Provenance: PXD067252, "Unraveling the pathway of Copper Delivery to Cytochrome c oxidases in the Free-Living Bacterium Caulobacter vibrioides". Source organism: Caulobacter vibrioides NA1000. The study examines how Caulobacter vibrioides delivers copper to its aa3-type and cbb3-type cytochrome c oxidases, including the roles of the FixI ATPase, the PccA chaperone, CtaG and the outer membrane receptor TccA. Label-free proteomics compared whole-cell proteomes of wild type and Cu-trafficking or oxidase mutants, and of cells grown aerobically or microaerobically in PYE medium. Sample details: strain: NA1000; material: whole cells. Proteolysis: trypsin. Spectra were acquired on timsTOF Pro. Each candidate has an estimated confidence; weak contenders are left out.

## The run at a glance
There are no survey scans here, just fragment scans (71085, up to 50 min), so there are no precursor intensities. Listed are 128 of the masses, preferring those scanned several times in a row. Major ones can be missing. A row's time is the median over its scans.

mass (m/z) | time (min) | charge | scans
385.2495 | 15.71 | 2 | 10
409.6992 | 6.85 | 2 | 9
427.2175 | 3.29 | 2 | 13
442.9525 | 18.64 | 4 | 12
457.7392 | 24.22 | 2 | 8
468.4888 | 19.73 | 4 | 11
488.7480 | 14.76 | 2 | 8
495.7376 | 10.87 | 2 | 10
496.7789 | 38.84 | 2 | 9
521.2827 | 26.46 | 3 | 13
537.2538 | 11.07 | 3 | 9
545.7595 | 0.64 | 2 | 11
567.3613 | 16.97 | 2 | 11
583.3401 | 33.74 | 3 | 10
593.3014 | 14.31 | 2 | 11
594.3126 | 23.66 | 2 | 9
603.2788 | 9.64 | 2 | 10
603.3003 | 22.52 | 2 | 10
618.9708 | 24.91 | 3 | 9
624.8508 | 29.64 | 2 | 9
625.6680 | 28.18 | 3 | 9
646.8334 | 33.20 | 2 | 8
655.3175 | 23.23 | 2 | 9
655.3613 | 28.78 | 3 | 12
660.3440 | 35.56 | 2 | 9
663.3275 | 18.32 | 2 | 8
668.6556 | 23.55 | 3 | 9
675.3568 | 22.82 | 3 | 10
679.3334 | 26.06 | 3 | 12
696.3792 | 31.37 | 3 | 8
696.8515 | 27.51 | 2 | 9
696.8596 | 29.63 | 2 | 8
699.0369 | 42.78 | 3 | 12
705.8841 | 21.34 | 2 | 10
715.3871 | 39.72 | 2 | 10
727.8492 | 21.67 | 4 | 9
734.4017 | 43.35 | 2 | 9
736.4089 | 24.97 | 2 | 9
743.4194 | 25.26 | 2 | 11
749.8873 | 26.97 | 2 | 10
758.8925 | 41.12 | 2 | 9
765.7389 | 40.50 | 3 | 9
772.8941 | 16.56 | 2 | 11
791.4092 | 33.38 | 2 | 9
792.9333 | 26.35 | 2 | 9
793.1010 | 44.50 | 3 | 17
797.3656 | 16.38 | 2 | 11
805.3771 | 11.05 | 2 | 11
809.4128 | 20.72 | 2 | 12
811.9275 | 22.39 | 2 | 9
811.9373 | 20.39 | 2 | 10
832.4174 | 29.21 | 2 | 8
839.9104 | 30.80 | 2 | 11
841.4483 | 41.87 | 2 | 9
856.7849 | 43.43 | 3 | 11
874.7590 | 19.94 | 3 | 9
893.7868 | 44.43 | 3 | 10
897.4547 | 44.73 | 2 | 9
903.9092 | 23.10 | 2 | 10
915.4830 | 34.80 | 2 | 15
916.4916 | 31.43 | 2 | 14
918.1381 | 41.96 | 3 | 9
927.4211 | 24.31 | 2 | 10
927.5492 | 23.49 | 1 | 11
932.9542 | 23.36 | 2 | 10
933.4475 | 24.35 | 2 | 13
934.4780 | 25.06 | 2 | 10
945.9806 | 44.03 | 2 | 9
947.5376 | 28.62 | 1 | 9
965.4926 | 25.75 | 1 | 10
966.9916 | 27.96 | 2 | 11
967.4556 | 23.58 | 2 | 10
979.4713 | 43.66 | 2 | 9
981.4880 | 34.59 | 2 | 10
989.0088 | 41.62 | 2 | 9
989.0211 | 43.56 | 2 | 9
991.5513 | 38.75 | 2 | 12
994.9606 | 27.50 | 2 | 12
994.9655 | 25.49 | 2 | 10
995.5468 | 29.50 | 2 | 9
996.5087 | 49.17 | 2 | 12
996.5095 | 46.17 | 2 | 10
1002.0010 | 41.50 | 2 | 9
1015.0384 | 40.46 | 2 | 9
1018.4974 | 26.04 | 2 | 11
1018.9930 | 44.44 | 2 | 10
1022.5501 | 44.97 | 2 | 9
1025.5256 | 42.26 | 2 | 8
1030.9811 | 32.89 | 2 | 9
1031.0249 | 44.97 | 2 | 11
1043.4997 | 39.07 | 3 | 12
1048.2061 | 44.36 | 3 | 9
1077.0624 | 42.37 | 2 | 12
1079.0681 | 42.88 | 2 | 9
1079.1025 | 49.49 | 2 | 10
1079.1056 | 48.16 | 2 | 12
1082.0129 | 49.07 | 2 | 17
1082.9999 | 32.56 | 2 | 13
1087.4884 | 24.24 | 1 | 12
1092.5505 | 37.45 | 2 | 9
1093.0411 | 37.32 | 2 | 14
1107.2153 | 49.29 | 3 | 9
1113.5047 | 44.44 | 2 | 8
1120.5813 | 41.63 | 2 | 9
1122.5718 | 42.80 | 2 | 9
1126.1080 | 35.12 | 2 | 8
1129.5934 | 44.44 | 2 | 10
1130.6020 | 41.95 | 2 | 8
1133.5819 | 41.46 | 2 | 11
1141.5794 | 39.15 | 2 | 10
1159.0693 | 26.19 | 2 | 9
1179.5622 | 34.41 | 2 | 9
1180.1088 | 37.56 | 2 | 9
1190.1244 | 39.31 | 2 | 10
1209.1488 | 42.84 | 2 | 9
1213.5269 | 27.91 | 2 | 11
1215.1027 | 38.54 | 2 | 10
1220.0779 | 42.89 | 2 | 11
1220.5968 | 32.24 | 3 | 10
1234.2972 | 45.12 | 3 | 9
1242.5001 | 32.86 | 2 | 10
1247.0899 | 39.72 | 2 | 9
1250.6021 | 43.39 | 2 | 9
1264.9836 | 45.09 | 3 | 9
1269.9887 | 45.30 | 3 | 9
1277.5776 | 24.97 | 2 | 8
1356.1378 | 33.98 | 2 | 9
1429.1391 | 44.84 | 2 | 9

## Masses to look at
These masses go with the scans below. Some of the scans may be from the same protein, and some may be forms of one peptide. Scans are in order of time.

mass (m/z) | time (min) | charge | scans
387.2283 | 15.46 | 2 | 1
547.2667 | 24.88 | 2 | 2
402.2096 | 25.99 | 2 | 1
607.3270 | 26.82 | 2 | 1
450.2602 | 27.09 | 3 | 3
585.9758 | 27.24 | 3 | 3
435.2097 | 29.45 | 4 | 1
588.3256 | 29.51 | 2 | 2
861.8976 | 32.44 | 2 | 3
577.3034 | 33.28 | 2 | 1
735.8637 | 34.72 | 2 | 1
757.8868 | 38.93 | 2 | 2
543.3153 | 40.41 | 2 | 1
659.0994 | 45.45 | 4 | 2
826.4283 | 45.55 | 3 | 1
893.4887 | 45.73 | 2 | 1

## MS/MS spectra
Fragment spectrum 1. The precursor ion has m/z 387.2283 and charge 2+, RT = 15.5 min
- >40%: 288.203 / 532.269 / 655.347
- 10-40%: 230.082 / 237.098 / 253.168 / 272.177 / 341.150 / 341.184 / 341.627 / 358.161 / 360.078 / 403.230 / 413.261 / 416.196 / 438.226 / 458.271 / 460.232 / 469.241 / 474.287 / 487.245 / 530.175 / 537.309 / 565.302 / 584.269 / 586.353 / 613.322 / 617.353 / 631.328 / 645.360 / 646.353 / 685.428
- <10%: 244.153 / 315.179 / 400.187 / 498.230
Top hit: none found

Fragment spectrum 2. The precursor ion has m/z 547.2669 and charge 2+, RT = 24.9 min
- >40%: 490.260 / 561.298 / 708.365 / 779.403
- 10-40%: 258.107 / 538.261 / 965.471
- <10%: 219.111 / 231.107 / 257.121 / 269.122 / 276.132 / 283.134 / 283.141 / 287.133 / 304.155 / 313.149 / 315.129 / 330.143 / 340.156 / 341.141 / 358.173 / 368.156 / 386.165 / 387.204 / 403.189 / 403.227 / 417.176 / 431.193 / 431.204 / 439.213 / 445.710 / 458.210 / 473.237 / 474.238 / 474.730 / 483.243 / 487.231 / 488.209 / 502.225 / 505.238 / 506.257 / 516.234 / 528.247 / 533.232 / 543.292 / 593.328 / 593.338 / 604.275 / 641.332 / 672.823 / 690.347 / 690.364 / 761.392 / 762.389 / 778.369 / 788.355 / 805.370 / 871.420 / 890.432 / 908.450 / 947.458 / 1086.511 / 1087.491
Top hit: GAGEAFASVER
Confidence: 99%
Source protein: Aldo-keto reductase family protein (CCNA_02590, A0A0H3C9H2)
Identified fragments: 403.227 (y_3 +VER), 490.260 (y_4 +S), 561.298 (y_5 +A), 708.365 (y_6 +F), 779.403 (y_7 +A), 908.450 (y_8 +E), 965.471 (y_9 +G), 483.243 (y_9 2+), 315.129 (b_4), 386.165 (b_5 +A), 533.232 (b_6 +F), 604.275 (b_7 +A), 287.133 (y_2-NH3), 473.237 (y_4-NH3), 543.292 (y_5-H2O), 690.364 (y_6-H2O), 761.392 (y_7-H2O), 762.389 (y_7-NH3), 890.432 (y_8-H2O), 947.458 (y_9-H2O), 474.238 (y_9-H2O 2+), 474.730 (y_9-NH3 2+), 368.156 (b_5-H2O), 358.173 (a_5), 505.238 (a_6), 538.261 (precursor-H2O 2+), 219.111 (internal AF), 258.107 (internal AGE)

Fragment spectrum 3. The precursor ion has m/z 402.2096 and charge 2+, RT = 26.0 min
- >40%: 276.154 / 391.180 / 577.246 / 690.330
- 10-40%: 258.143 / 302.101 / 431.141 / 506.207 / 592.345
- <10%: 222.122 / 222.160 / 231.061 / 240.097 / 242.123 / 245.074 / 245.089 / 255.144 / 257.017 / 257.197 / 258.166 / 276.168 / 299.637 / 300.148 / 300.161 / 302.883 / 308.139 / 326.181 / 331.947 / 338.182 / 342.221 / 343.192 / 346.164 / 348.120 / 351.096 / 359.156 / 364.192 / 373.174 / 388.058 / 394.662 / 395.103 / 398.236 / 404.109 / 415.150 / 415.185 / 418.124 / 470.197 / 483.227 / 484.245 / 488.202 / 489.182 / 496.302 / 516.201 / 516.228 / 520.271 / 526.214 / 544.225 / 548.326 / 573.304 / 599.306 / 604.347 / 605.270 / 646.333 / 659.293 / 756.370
Top hit: unidentified

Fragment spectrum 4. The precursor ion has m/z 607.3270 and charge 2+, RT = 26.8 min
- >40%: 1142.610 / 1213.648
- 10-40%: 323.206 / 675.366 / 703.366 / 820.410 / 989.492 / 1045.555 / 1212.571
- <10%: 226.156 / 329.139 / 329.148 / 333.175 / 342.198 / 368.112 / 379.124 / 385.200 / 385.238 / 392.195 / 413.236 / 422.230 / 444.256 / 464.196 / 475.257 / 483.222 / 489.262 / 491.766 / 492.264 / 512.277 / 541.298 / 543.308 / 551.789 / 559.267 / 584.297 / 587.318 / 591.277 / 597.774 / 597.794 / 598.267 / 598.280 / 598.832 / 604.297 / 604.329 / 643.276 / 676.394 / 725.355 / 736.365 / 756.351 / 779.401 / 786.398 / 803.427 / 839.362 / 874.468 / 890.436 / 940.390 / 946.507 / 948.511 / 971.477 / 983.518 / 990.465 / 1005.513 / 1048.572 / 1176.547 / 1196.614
Top hit: APPKPSFWQR
Confidence: 95%
Source protein: Aldo-keto reductase family protein (CCNA_02590, A0A0H3C9H2)
Identified fragments: 489.262 (y_3 +WQR), 820.410 (y_6 +PSF), 948.511 (y_7 +K), 1045.555 (y_8 +P), 1142.610 (y_9 +P), 1213.648 (precursor), 323.206 (internal PPK)

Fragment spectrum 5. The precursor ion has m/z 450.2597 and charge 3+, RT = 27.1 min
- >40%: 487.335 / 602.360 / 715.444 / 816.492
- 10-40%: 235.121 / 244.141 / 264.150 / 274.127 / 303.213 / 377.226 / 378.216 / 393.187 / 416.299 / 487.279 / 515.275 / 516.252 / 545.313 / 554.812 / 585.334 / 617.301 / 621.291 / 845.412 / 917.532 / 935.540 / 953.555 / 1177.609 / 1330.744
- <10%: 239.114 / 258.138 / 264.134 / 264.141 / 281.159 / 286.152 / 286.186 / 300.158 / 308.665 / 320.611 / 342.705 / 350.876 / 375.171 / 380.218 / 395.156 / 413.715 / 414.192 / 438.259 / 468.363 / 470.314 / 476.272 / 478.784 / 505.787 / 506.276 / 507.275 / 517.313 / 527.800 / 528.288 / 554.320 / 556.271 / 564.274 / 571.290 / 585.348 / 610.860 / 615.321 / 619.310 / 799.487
Top hit: QLGPHTLDALKR
Confidence: 99%
Source protein: Aldo-keto reductase family protein (CCNA_02590, A0A0H3C9H2)
Identified fragments: 303.213 (y_2 +KR), 416.299 (y_3 +L), 487.335 (y_4 +A), 602.360 (y_5 +D), 715.444 (y_6 +L), 816.492 (y_7 +T), 953.555 (y_8 +H), 350.876 (y_9 3+ +P), 554.320 (y_10 2+ +G), 610.860 (y_11 2+ +L), 286.186 (y_2-NH3), 470.314 (y_4-NH3), 585.334 (y_5-NH3), 935.540 (y_8-H2O), 545.313 (y_10-H2O 2+), 281.159 (b_3-H2O), 378.216 (b_4-H2O), 515.275 (b_5-H2O), 516.252 (b_5-NH3), 258.138 (b_5-H2O 2+), 617.301 (b_6-NH3), 308.665 (b_6-H2O 2+), 845.412 (b_8-NH3), 235.121 (internal PH), 239.114 (internal HT), 300.158 (internal LDA), 393.187 (internal GPHT), 564.274 (internal PHTLD)

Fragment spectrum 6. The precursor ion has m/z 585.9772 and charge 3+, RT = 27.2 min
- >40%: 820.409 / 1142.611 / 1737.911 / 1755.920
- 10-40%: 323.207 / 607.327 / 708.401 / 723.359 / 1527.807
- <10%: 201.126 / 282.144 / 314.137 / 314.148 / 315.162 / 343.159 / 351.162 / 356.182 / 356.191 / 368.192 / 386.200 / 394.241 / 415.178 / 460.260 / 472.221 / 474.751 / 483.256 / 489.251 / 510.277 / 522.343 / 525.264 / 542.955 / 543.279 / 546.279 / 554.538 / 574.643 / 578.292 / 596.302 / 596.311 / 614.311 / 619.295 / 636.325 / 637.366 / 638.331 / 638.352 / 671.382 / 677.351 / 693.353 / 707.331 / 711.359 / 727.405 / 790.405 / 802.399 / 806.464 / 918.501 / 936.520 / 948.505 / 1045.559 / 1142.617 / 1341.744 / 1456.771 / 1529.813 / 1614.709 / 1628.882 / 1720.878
Relative to scan 4, the neutral mass is about 542.27 Da heavier. The peaks in common include that scan's y_3, y_6, y_7, y_8 and y_9.
Top hit: EVADKAPPKPSFWQR
Confidence: 99%
Source protein: Aldo-keto reductase family protein (CCNA_02590, A0A0H3C9H2)
Identified fragments: 489.251 (y_3 +WQR), 636.325 (y_4 +F), 723.359 (y_5 +S), 820.409 (y_6 +P), 948.505 (y_7 +K), 474.751 (y_7 2+), 1045.559 (y_8 +P), 1142.611 (y_9 +P), 607.327 (y_10 2+ +A), 1341.744 (y_11 +K), 671.382 (y_11 2+), 1456.771 (y_12 +D), 1527.807 (y_13 +A), 415.178 (b_4), 543.279 (b_5 +K), 614.311 (b_6 +A), 711.359 (b_7 +P), 356.191 (b_7 2+), 936.520 (b_9 +PK), 619.295 (y_4-NH3), 802.399 (y_6-H2O), 282.144 (b_3-H2O), 525.264 (b_5-H2O), 596.302 (b_6-H2O), 693.353 (b_7-H2O), 790.405 (b_8-H2O), 918.501 (b_9-H2O), 201.126 (a_2), 1755.920 (precursor), 323.207 (internal PPK)

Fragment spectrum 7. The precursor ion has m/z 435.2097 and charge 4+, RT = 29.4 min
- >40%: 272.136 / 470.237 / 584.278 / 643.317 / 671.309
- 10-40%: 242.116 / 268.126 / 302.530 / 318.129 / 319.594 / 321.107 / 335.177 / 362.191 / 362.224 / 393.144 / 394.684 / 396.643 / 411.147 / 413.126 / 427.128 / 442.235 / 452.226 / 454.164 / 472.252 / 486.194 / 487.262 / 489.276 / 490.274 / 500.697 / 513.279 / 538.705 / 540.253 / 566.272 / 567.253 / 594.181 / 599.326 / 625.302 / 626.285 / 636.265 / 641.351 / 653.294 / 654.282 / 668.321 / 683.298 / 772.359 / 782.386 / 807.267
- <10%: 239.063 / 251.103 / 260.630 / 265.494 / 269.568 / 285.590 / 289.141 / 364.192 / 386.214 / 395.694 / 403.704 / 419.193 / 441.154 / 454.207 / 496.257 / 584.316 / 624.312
Top hit: no peptide assigned

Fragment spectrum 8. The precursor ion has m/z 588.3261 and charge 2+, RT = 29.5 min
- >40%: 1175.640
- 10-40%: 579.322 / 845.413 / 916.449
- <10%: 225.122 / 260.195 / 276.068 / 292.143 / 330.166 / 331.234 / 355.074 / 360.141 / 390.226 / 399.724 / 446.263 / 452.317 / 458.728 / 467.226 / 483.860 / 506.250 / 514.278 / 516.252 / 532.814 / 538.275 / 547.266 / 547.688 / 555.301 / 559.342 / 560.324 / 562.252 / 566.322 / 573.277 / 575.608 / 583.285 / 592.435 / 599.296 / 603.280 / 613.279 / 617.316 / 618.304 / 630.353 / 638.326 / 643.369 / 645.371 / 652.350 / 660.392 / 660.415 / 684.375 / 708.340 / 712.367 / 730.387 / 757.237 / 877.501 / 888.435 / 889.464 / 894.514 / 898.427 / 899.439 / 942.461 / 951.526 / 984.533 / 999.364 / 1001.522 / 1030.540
Top hit: (pyro)-QLGPHTLDALK
Confidence: 99%
Source protein: Aldo-keto reductase family protein (CCNA_02590, A0A0H3C9H2)
Identified fragments: 260.195 (y_2 +LK), 331.234 (y_3 +A), 446.263 (y_4 +D), 559.342 (y_5 +L), 660.392 (y_6 +T), 894.514 (y_8 +PH), 951.526 (y_9 +G), 532.814 (y_10 2+ +L), 225.122 (b_2 +(pyro)-QL), 516.252 (b_5 +GPH), 730.387 (b_7 +TL), 845.413 (b_8 +D), 916.449 (b_9 +A), 458.728 (b_9 2+), 643.369 (y_6-NH3), 390.226 (y_7-H2O 2+), 599.296 (b_6-H2O), 712.367 (b_7-H2O), 898.427 (b_9-H2O), 899.439 (b_9-NH3), 579.322 (precursor-H2O 2+), 1175.640 (precursor), 330.166 (internal TLD), 467.226 (internal HTLD)

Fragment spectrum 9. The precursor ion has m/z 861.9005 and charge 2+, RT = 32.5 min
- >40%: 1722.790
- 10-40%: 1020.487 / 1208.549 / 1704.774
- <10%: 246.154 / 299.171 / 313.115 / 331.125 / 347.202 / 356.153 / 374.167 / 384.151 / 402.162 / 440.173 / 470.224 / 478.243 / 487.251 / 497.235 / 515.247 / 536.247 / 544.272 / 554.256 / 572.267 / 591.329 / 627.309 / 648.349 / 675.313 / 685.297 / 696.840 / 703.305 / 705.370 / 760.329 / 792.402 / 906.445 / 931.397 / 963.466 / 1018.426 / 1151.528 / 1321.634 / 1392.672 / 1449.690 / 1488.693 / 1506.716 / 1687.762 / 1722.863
Top hit: SEGGALGMGGNSGGLMTAR
Confidence: 99%
Source protein: Protein-export membrane protein SecG (CCNA_01790, A0A0H3C945)
Identified fragments: 246.154 (y_2 +AR), 347.202 (y_3 +T), 478.243 (y_4 +M), 591.329 (y_5 +L), 648.349 (y_6 +G), 705.370 (y_7 +G), 792.402 (y_8 +S), 906.445 (y_9 +N), 963.466 (y_10 +G), 1020.487 (y_11 +G), 1151.528 (y_12 +M), 1208.549 (y_13 +G), 1321.634 (y_14 +L), 1392.672 (y_15 +A), 696.840 (y_15 2+), 1449.690 (y_16 +G), 1506.716 (y_17 +G), 331.125 (b_4), 402.162 (b_5 +A), 515.247 (b_6 +L), 572.267 (b_7 +G), 703.305 (b_8 +M), 760.329 (b_9 +G), 931.397 (b_11 +GN), 1018.426 (b_12 +S), 1488.693 (y_17-H2O), 313.115 (b_4-H2O), 384.151 (b_5-H2O), 497.235 (b_6-H2O), 554.256 (b_7-H2O), 685.297 (b_8-H2O), 374.167 (a_5), 487.251 (a_6), 544.272 (a_7), 675.313 (a_8), 1722.790 (precursor), 299.171 (internal GGAL)

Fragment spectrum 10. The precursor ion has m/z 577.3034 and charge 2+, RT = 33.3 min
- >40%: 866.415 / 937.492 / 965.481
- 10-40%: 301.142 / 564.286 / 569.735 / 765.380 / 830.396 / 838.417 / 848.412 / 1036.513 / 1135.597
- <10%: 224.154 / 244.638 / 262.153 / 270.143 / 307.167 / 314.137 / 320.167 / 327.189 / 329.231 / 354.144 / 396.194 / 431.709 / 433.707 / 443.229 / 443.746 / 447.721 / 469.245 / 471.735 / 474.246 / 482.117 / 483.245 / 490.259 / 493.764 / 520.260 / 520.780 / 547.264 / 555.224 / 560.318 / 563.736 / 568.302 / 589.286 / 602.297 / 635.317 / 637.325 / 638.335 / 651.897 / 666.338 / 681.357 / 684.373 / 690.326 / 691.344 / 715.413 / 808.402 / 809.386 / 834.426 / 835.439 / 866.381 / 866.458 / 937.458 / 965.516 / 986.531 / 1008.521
Top hit: YRPFGSTGVAV
Confidence: 99%
Source protein: Aldo-keto reductase family protein (CCNA_02590, A0A0H3C9H2)
Identified fragments: 834.426 (y_9), 320.167 (b_2 +YR), 564.286 (b_4 +PF), 809.386 (b_7 +GST), 866.415 (b_8 +G), 433.707 (b_8 2+), 965.481 (b_9 +V), 483.245 (b_9 2+), 1036.513 (b_10 +A), 547.264 (b_4-NH3), 690.326 (b_6-H2O), 396.194 (b_7-H2O 2+), 848.412 (b_8-H2O), 474.246 (b_9-H2O 2+), 838.417 (a_8), 1008.521 (a_10), 568.302 (precursor-H2O 2+)

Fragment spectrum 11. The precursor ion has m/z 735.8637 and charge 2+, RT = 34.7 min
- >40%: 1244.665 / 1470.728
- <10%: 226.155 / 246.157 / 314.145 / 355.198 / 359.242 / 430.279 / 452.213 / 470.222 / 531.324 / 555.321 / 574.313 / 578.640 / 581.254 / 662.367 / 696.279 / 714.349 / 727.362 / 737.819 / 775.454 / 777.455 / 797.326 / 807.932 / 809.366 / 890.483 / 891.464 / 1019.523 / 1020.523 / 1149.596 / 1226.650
Top hit: (pyro)-EDPKEDLMTAIAR
Confidence: 70%
Source protein: Cytochrome P450 CypX (CCNA_00995, A0A0H3C733), if the peptide is right
Identified fragments: 246.157 (y_2 +AR), 359.242 (y_3 +I), 430.279 (y_4 +A), 531.324 (y_5 +T), 662.367 (y_6 +M), 775.454 (y_7 +L), 890.483 (y_8 +D), 1019.523 (y_9 +E), 574.313 (y_10 2+ +K), 1244.665 (y_11 +P), 452.213 (b_4), 581.254 (b_5 +E), 696.279 (b_6 +D), 809.366 (b_7 +L), 1226.650 (y_11-H2O), 727.362 (precursor-NH3 2+), 1470.728 (precursor), 226.155 (internal PK), 355.198 (internal PKE), 714.349 (internal PKEDLM), 1020.523 (y_9 M+1)

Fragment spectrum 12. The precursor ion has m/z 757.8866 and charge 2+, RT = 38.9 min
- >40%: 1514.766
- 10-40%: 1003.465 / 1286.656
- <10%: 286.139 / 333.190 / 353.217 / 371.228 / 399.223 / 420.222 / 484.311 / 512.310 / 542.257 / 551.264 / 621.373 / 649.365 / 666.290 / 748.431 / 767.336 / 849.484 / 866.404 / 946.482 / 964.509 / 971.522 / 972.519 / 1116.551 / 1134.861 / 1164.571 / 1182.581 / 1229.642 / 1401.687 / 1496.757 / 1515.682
Top hit: not identified

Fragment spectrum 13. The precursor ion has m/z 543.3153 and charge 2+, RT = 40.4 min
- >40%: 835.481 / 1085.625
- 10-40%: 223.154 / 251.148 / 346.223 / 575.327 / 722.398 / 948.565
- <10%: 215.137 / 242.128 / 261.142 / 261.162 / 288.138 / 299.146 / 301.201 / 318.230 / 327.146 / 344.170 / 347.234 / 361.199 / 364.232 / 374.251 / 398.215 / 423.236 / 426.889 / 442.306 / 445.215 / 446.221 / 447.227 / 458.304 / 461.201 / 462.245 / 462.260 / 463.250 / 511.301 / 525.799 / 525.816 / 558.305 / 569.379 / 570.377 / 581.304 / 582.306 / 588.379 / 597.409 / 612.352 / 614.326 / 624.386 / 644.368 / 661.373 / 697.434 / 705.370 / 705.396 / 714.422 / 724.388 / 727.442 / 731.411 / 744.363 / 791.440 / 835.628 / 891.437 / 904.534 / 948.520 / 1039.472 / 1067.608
Top hit: HLLFLTWR
Confidence: 99%
Source protein: Aldo-keto reductase family protein (CCNA_02590, A0A0H3C9H2)
Identified fragments: 361.199 (y_2 +WR), 462.245 (y_3 +T), 575.327 (y_4 +L), 722.398 (y_5 +F), 835.481 (y_6 +L), 948.565 (y_7 +L), 251.148 (b_2 +HL), 364.232 (b_3 +L), 511.301 (b_4 +F), 624.386 (b_5 +L), 344.170 (y_2-NH3), 445.215 (y_3-NH3), 558.305 (y_4-NH3), 705.370 (y_5-NH3), 346.223 (b_3-H2O), 223.154 (a_2), 1085.625 (precursor), 215.137 (internal LT), 261.162 (internal LF)

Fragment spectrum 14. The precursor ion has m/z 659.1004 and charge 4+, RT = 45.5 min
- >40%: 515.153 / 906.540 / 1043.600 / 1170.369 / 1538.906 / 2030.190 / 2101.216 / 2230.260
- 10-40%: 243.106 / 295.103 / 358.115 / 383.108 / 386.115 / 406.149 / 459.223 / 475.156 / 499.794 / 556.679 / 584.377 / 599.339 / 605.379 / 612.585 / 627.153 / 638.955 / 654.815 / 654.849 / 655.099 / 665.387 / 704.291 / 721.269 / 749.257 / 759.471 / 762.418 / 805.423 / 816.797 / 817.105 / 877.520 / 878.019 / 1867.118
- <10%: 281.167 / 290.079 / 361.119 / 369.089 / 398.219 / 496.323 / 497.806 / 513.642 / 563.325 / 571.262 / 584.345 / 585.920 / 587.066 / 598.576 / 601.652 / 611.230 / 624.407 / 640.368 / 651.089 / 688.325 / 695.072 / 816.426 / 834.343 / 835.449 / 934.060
Top hit: EGGC(cam)EAYISKPISVVHFLETIKR
Confidence: 99%
Source protein: Response regulator receiver protein DivK (divK, A0A0H3C9D0)
Identified fragments: 759.471 (y_6), 906.540 (y_7 +F), 1043.600 (y_8 +H), 1538.906 (y_13), 513.642 (y_13 3+), 877.520 (y_15 2+ +SK), 1867.118 (y_16 +I), 934.060 (y_16 2+), 2030.190 (y_17 +Y), 2101.216 (y_18 +A), 2230.260 (y_19 +E), 612.585 (y_21 4+ +GC(cam)), 835.449 (y_22 3+ +G), 563.325 (y_9-NH3 2+), 386.115 (b_4-H2O), 515.153 (b_5-H2O), 749.257 (b_7-H2O), 654.849 (precursor-NH3 4+), 290.079 (internal C(cam)E), 361.119 (internal C(cam)EA), 398.219 (internal HFL), 655.099 (precursor-NH3 4+ M+1), 878.019 (y_15 2+ M+1)

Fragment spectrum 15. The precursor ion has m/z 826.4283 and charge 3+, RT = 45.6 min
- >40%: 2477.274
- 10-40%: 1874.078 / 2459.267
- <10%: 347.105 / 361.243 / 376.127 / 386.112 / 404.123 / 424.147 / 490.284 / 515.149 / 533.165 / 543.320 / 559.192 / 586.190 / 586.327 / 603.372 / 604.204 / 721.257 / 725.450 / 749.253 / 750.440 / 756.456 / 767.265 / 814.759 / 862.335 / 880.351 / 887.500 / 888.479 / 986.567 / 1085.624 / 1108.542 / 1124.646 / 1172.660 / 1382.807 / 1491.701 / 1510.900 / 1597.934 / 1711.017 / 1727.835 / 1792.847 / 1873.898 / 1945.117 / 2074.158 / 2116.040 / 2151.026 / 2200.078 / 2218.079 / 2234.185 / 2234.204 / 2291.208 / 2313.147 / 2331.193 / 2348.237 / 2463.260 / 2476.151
Against scan 14, the neutral mass is about 156.11 Da lighter. Moved by the same mass: that scan's y_6 to 603.372 (y_5 here), y_7 to 750.440 (y_6 here), y_8 to 887.500 (y_7 here), y_13 to 1382.807 (y_12 here), y_16 to 1711.017 (y_15 here).
Top hit: EGGC(cam)EAYISKPISVVHFLETIK
Confidence: 99%
Source protein: Response regulator receiver protein DivK (divK, A0A0H3C9D0)
Identified fragments: 361.243 (y_3 +TIK), 490.284 (y_4 +E), 603.372 (y_5 +L), 750.440 (y_6 +F), 887.500 (y_7 +H), 986.567 (y_8 +V), 1085.624 (y_9 +V), 543.320 (y_9 2+), 1172.660 (y_10 +S), 1382.807 (y_12 +PI), 1510.900 (y_13 +K), 1597.934 (y_14 +S), 1711.017 (y_15 +I), 1874.078 (y_16 +Y), 1945.117 (y_17 +A), 2074.158 (y_18 +E), 2234.185 (y_19 +C(cam)), 2291.208 (y_20 +G), 2348.237 (y_21 +G), 404.123 (b_4), 533.165 (b_5 +E), 604.204 (b_6 +A), 767.265 (b_7 +Y), 880.351 (b_8 +I), 1491.701 (b_14), 1727.835 (b_16 +VH), 2218.079 (b_20), 2331.193 (b_21 +I), 386.112 (b_4-H2O), 515.149 (b_5-H2O), 586.190 (b_6-H2O), 749.253 (b_7-H2O), 862.335 (b_8-H2O), 2200.078 (b_20-H2O), 2313.147 (b_21-H2O), 376.127 (a_4), 2477.274 (precursor)

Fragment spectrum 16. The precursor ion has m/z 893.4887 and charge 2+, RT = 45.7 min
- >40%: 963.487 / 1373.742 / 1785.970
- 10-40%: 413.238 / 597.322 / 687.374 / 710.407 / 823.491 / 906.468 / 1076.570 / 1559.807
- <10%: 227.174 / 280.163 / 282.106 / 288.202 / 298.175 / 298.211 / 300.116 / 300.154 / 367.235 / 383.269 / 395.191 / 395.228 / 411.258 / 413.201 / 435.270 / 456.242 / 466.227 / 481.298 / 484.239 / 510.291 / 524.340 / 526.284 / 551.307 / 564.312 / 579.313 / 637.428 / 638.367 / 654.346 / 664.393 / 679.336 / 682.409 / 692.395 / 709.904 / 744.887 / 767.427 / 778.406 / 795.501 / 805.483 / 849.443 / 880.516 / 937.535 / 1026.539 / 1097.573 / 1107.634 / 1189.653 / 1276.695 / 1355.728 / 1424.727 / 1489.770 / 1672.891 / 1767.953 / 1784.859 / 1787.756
Top hit: LIADPSLLGGAVDEFIR
Confidence: 99%
Source protein: Cytochrome P450 CypX (CCNA_00995, A0A0H3C733)
Identified fragments: 288.202 (y_2 +IR), 435.270 (y_3 +F), 564.312 (y_4 +E), 679.336 (y_5 +D), 778.406 (y_6 +V), 849.443 (y_7 +A), 906.468 (y_8 +G), 963.487 (y_9 +G), 1076.570 (y_10 +L), 1189.653 (y_11 +L), 1276.695 (y_12 +S), 1373.742 (y_13 +P), 687.374 (y_13 2+), 744.887 (y_14 2+ +D), 1559.807 (y_15 +A), 1672.891 (y_16 +I), 227.174 (b_2 +LI), 298.211 (b_3 +A), 413.238 (b_4 +D), 510.291 (b_5 +P), 597.322 (b_6 +S), 710.407 (b_7 +L), 823.491 (b_8 +L), 880.516 (b_9 +G), 937.535 (b_10 +G), 1107.634 (b_12 +AV), 1355.728 (y_13-H2O), 395.228 (b_4-H2O), 579.313 (b_6-H2O), 692.395 (b_7-H2O), 805.483 (b_8-H2O), 682.409 (a_7), 1785.970 (precursor), 280.163 (internal PSL-H2O), 282.106 (internal DPS-H2O), 298.175 (internal PSL), 300.116 (internal DPS), 300.154 (internal IAD), 411.258 (internal PSLL), 413.201 (internal DPSL)

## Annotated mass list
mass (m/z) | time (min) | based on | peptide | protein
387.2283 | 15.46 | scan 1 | not assigned | -
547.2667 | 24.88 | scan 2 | GAGEAFASVER | Aldo-keto reductase family protein (A0A0H3C9H2)
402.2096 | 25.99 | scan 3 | not assigned | -
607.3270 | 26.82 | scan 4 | APPKPSFWQR | Aldo-keto reductase family protein (A0A0H3C9H2)
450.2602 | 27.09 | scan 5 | QLGPHTLDALKR | Aldo-keto reductase family protein (A0A0H3C9H2)
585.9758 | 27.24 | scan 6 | EVADKAPPKPSFWQR | Aldo-keto reductase family protein (A0A0H3C9H2)
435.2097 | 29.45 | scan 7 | not assigned | -
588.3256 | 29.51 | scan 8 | (pyro)-QLGPHTLDALK | Aldo-keto reductase family protein (A0A0H3C9H2)
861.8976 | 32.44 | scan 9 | SEGGALGMGGNSGGLMTAR | Protein-export membrane protein SecG (A0A0H3C945)
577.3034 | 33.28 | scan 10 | YRPFGSTGVAV | Aldo-keto reductase family protein (A0A0H3C9H2)
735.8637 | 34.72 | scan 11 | (pyro)-EDPKEDLMTAIAR (uncertain) | Cytochrome P450 CypX (A0A0H3C733), if the peptide is right
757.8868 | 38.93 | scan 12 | not assigned | -
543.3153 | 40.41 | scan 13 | HLLFLTWR | Aldo-keto reductase family protein (A0A0H3C9H2)
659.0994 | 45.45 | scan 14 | EGGC(cam)EAYISKPISVVHFLETIKR | divK
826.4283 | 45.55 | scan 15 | EGGC(cam)EAYISKPISVVHFLETIK | divK
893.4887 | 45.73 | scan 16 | LIADPSLLGGAVDEFIR | Cytochrome P450 CypX (A0A0H3C733)

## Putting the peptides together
- Scans 2, 4, 5, 6, 8, 10 and 13: 7 peptides of Aldo-keto reductase family protein (CCNA_02590, A0A0H3C9H2). These scans cover residues 3-13, 58-76, 83-94 and 197-211 of its 296 residues.
- Scans 14 and 15: 2 peptides of Response regulator receiver protein DivK (divK, A0A0H3C9D0). These scans cover residues 96-118 of its 125 residues.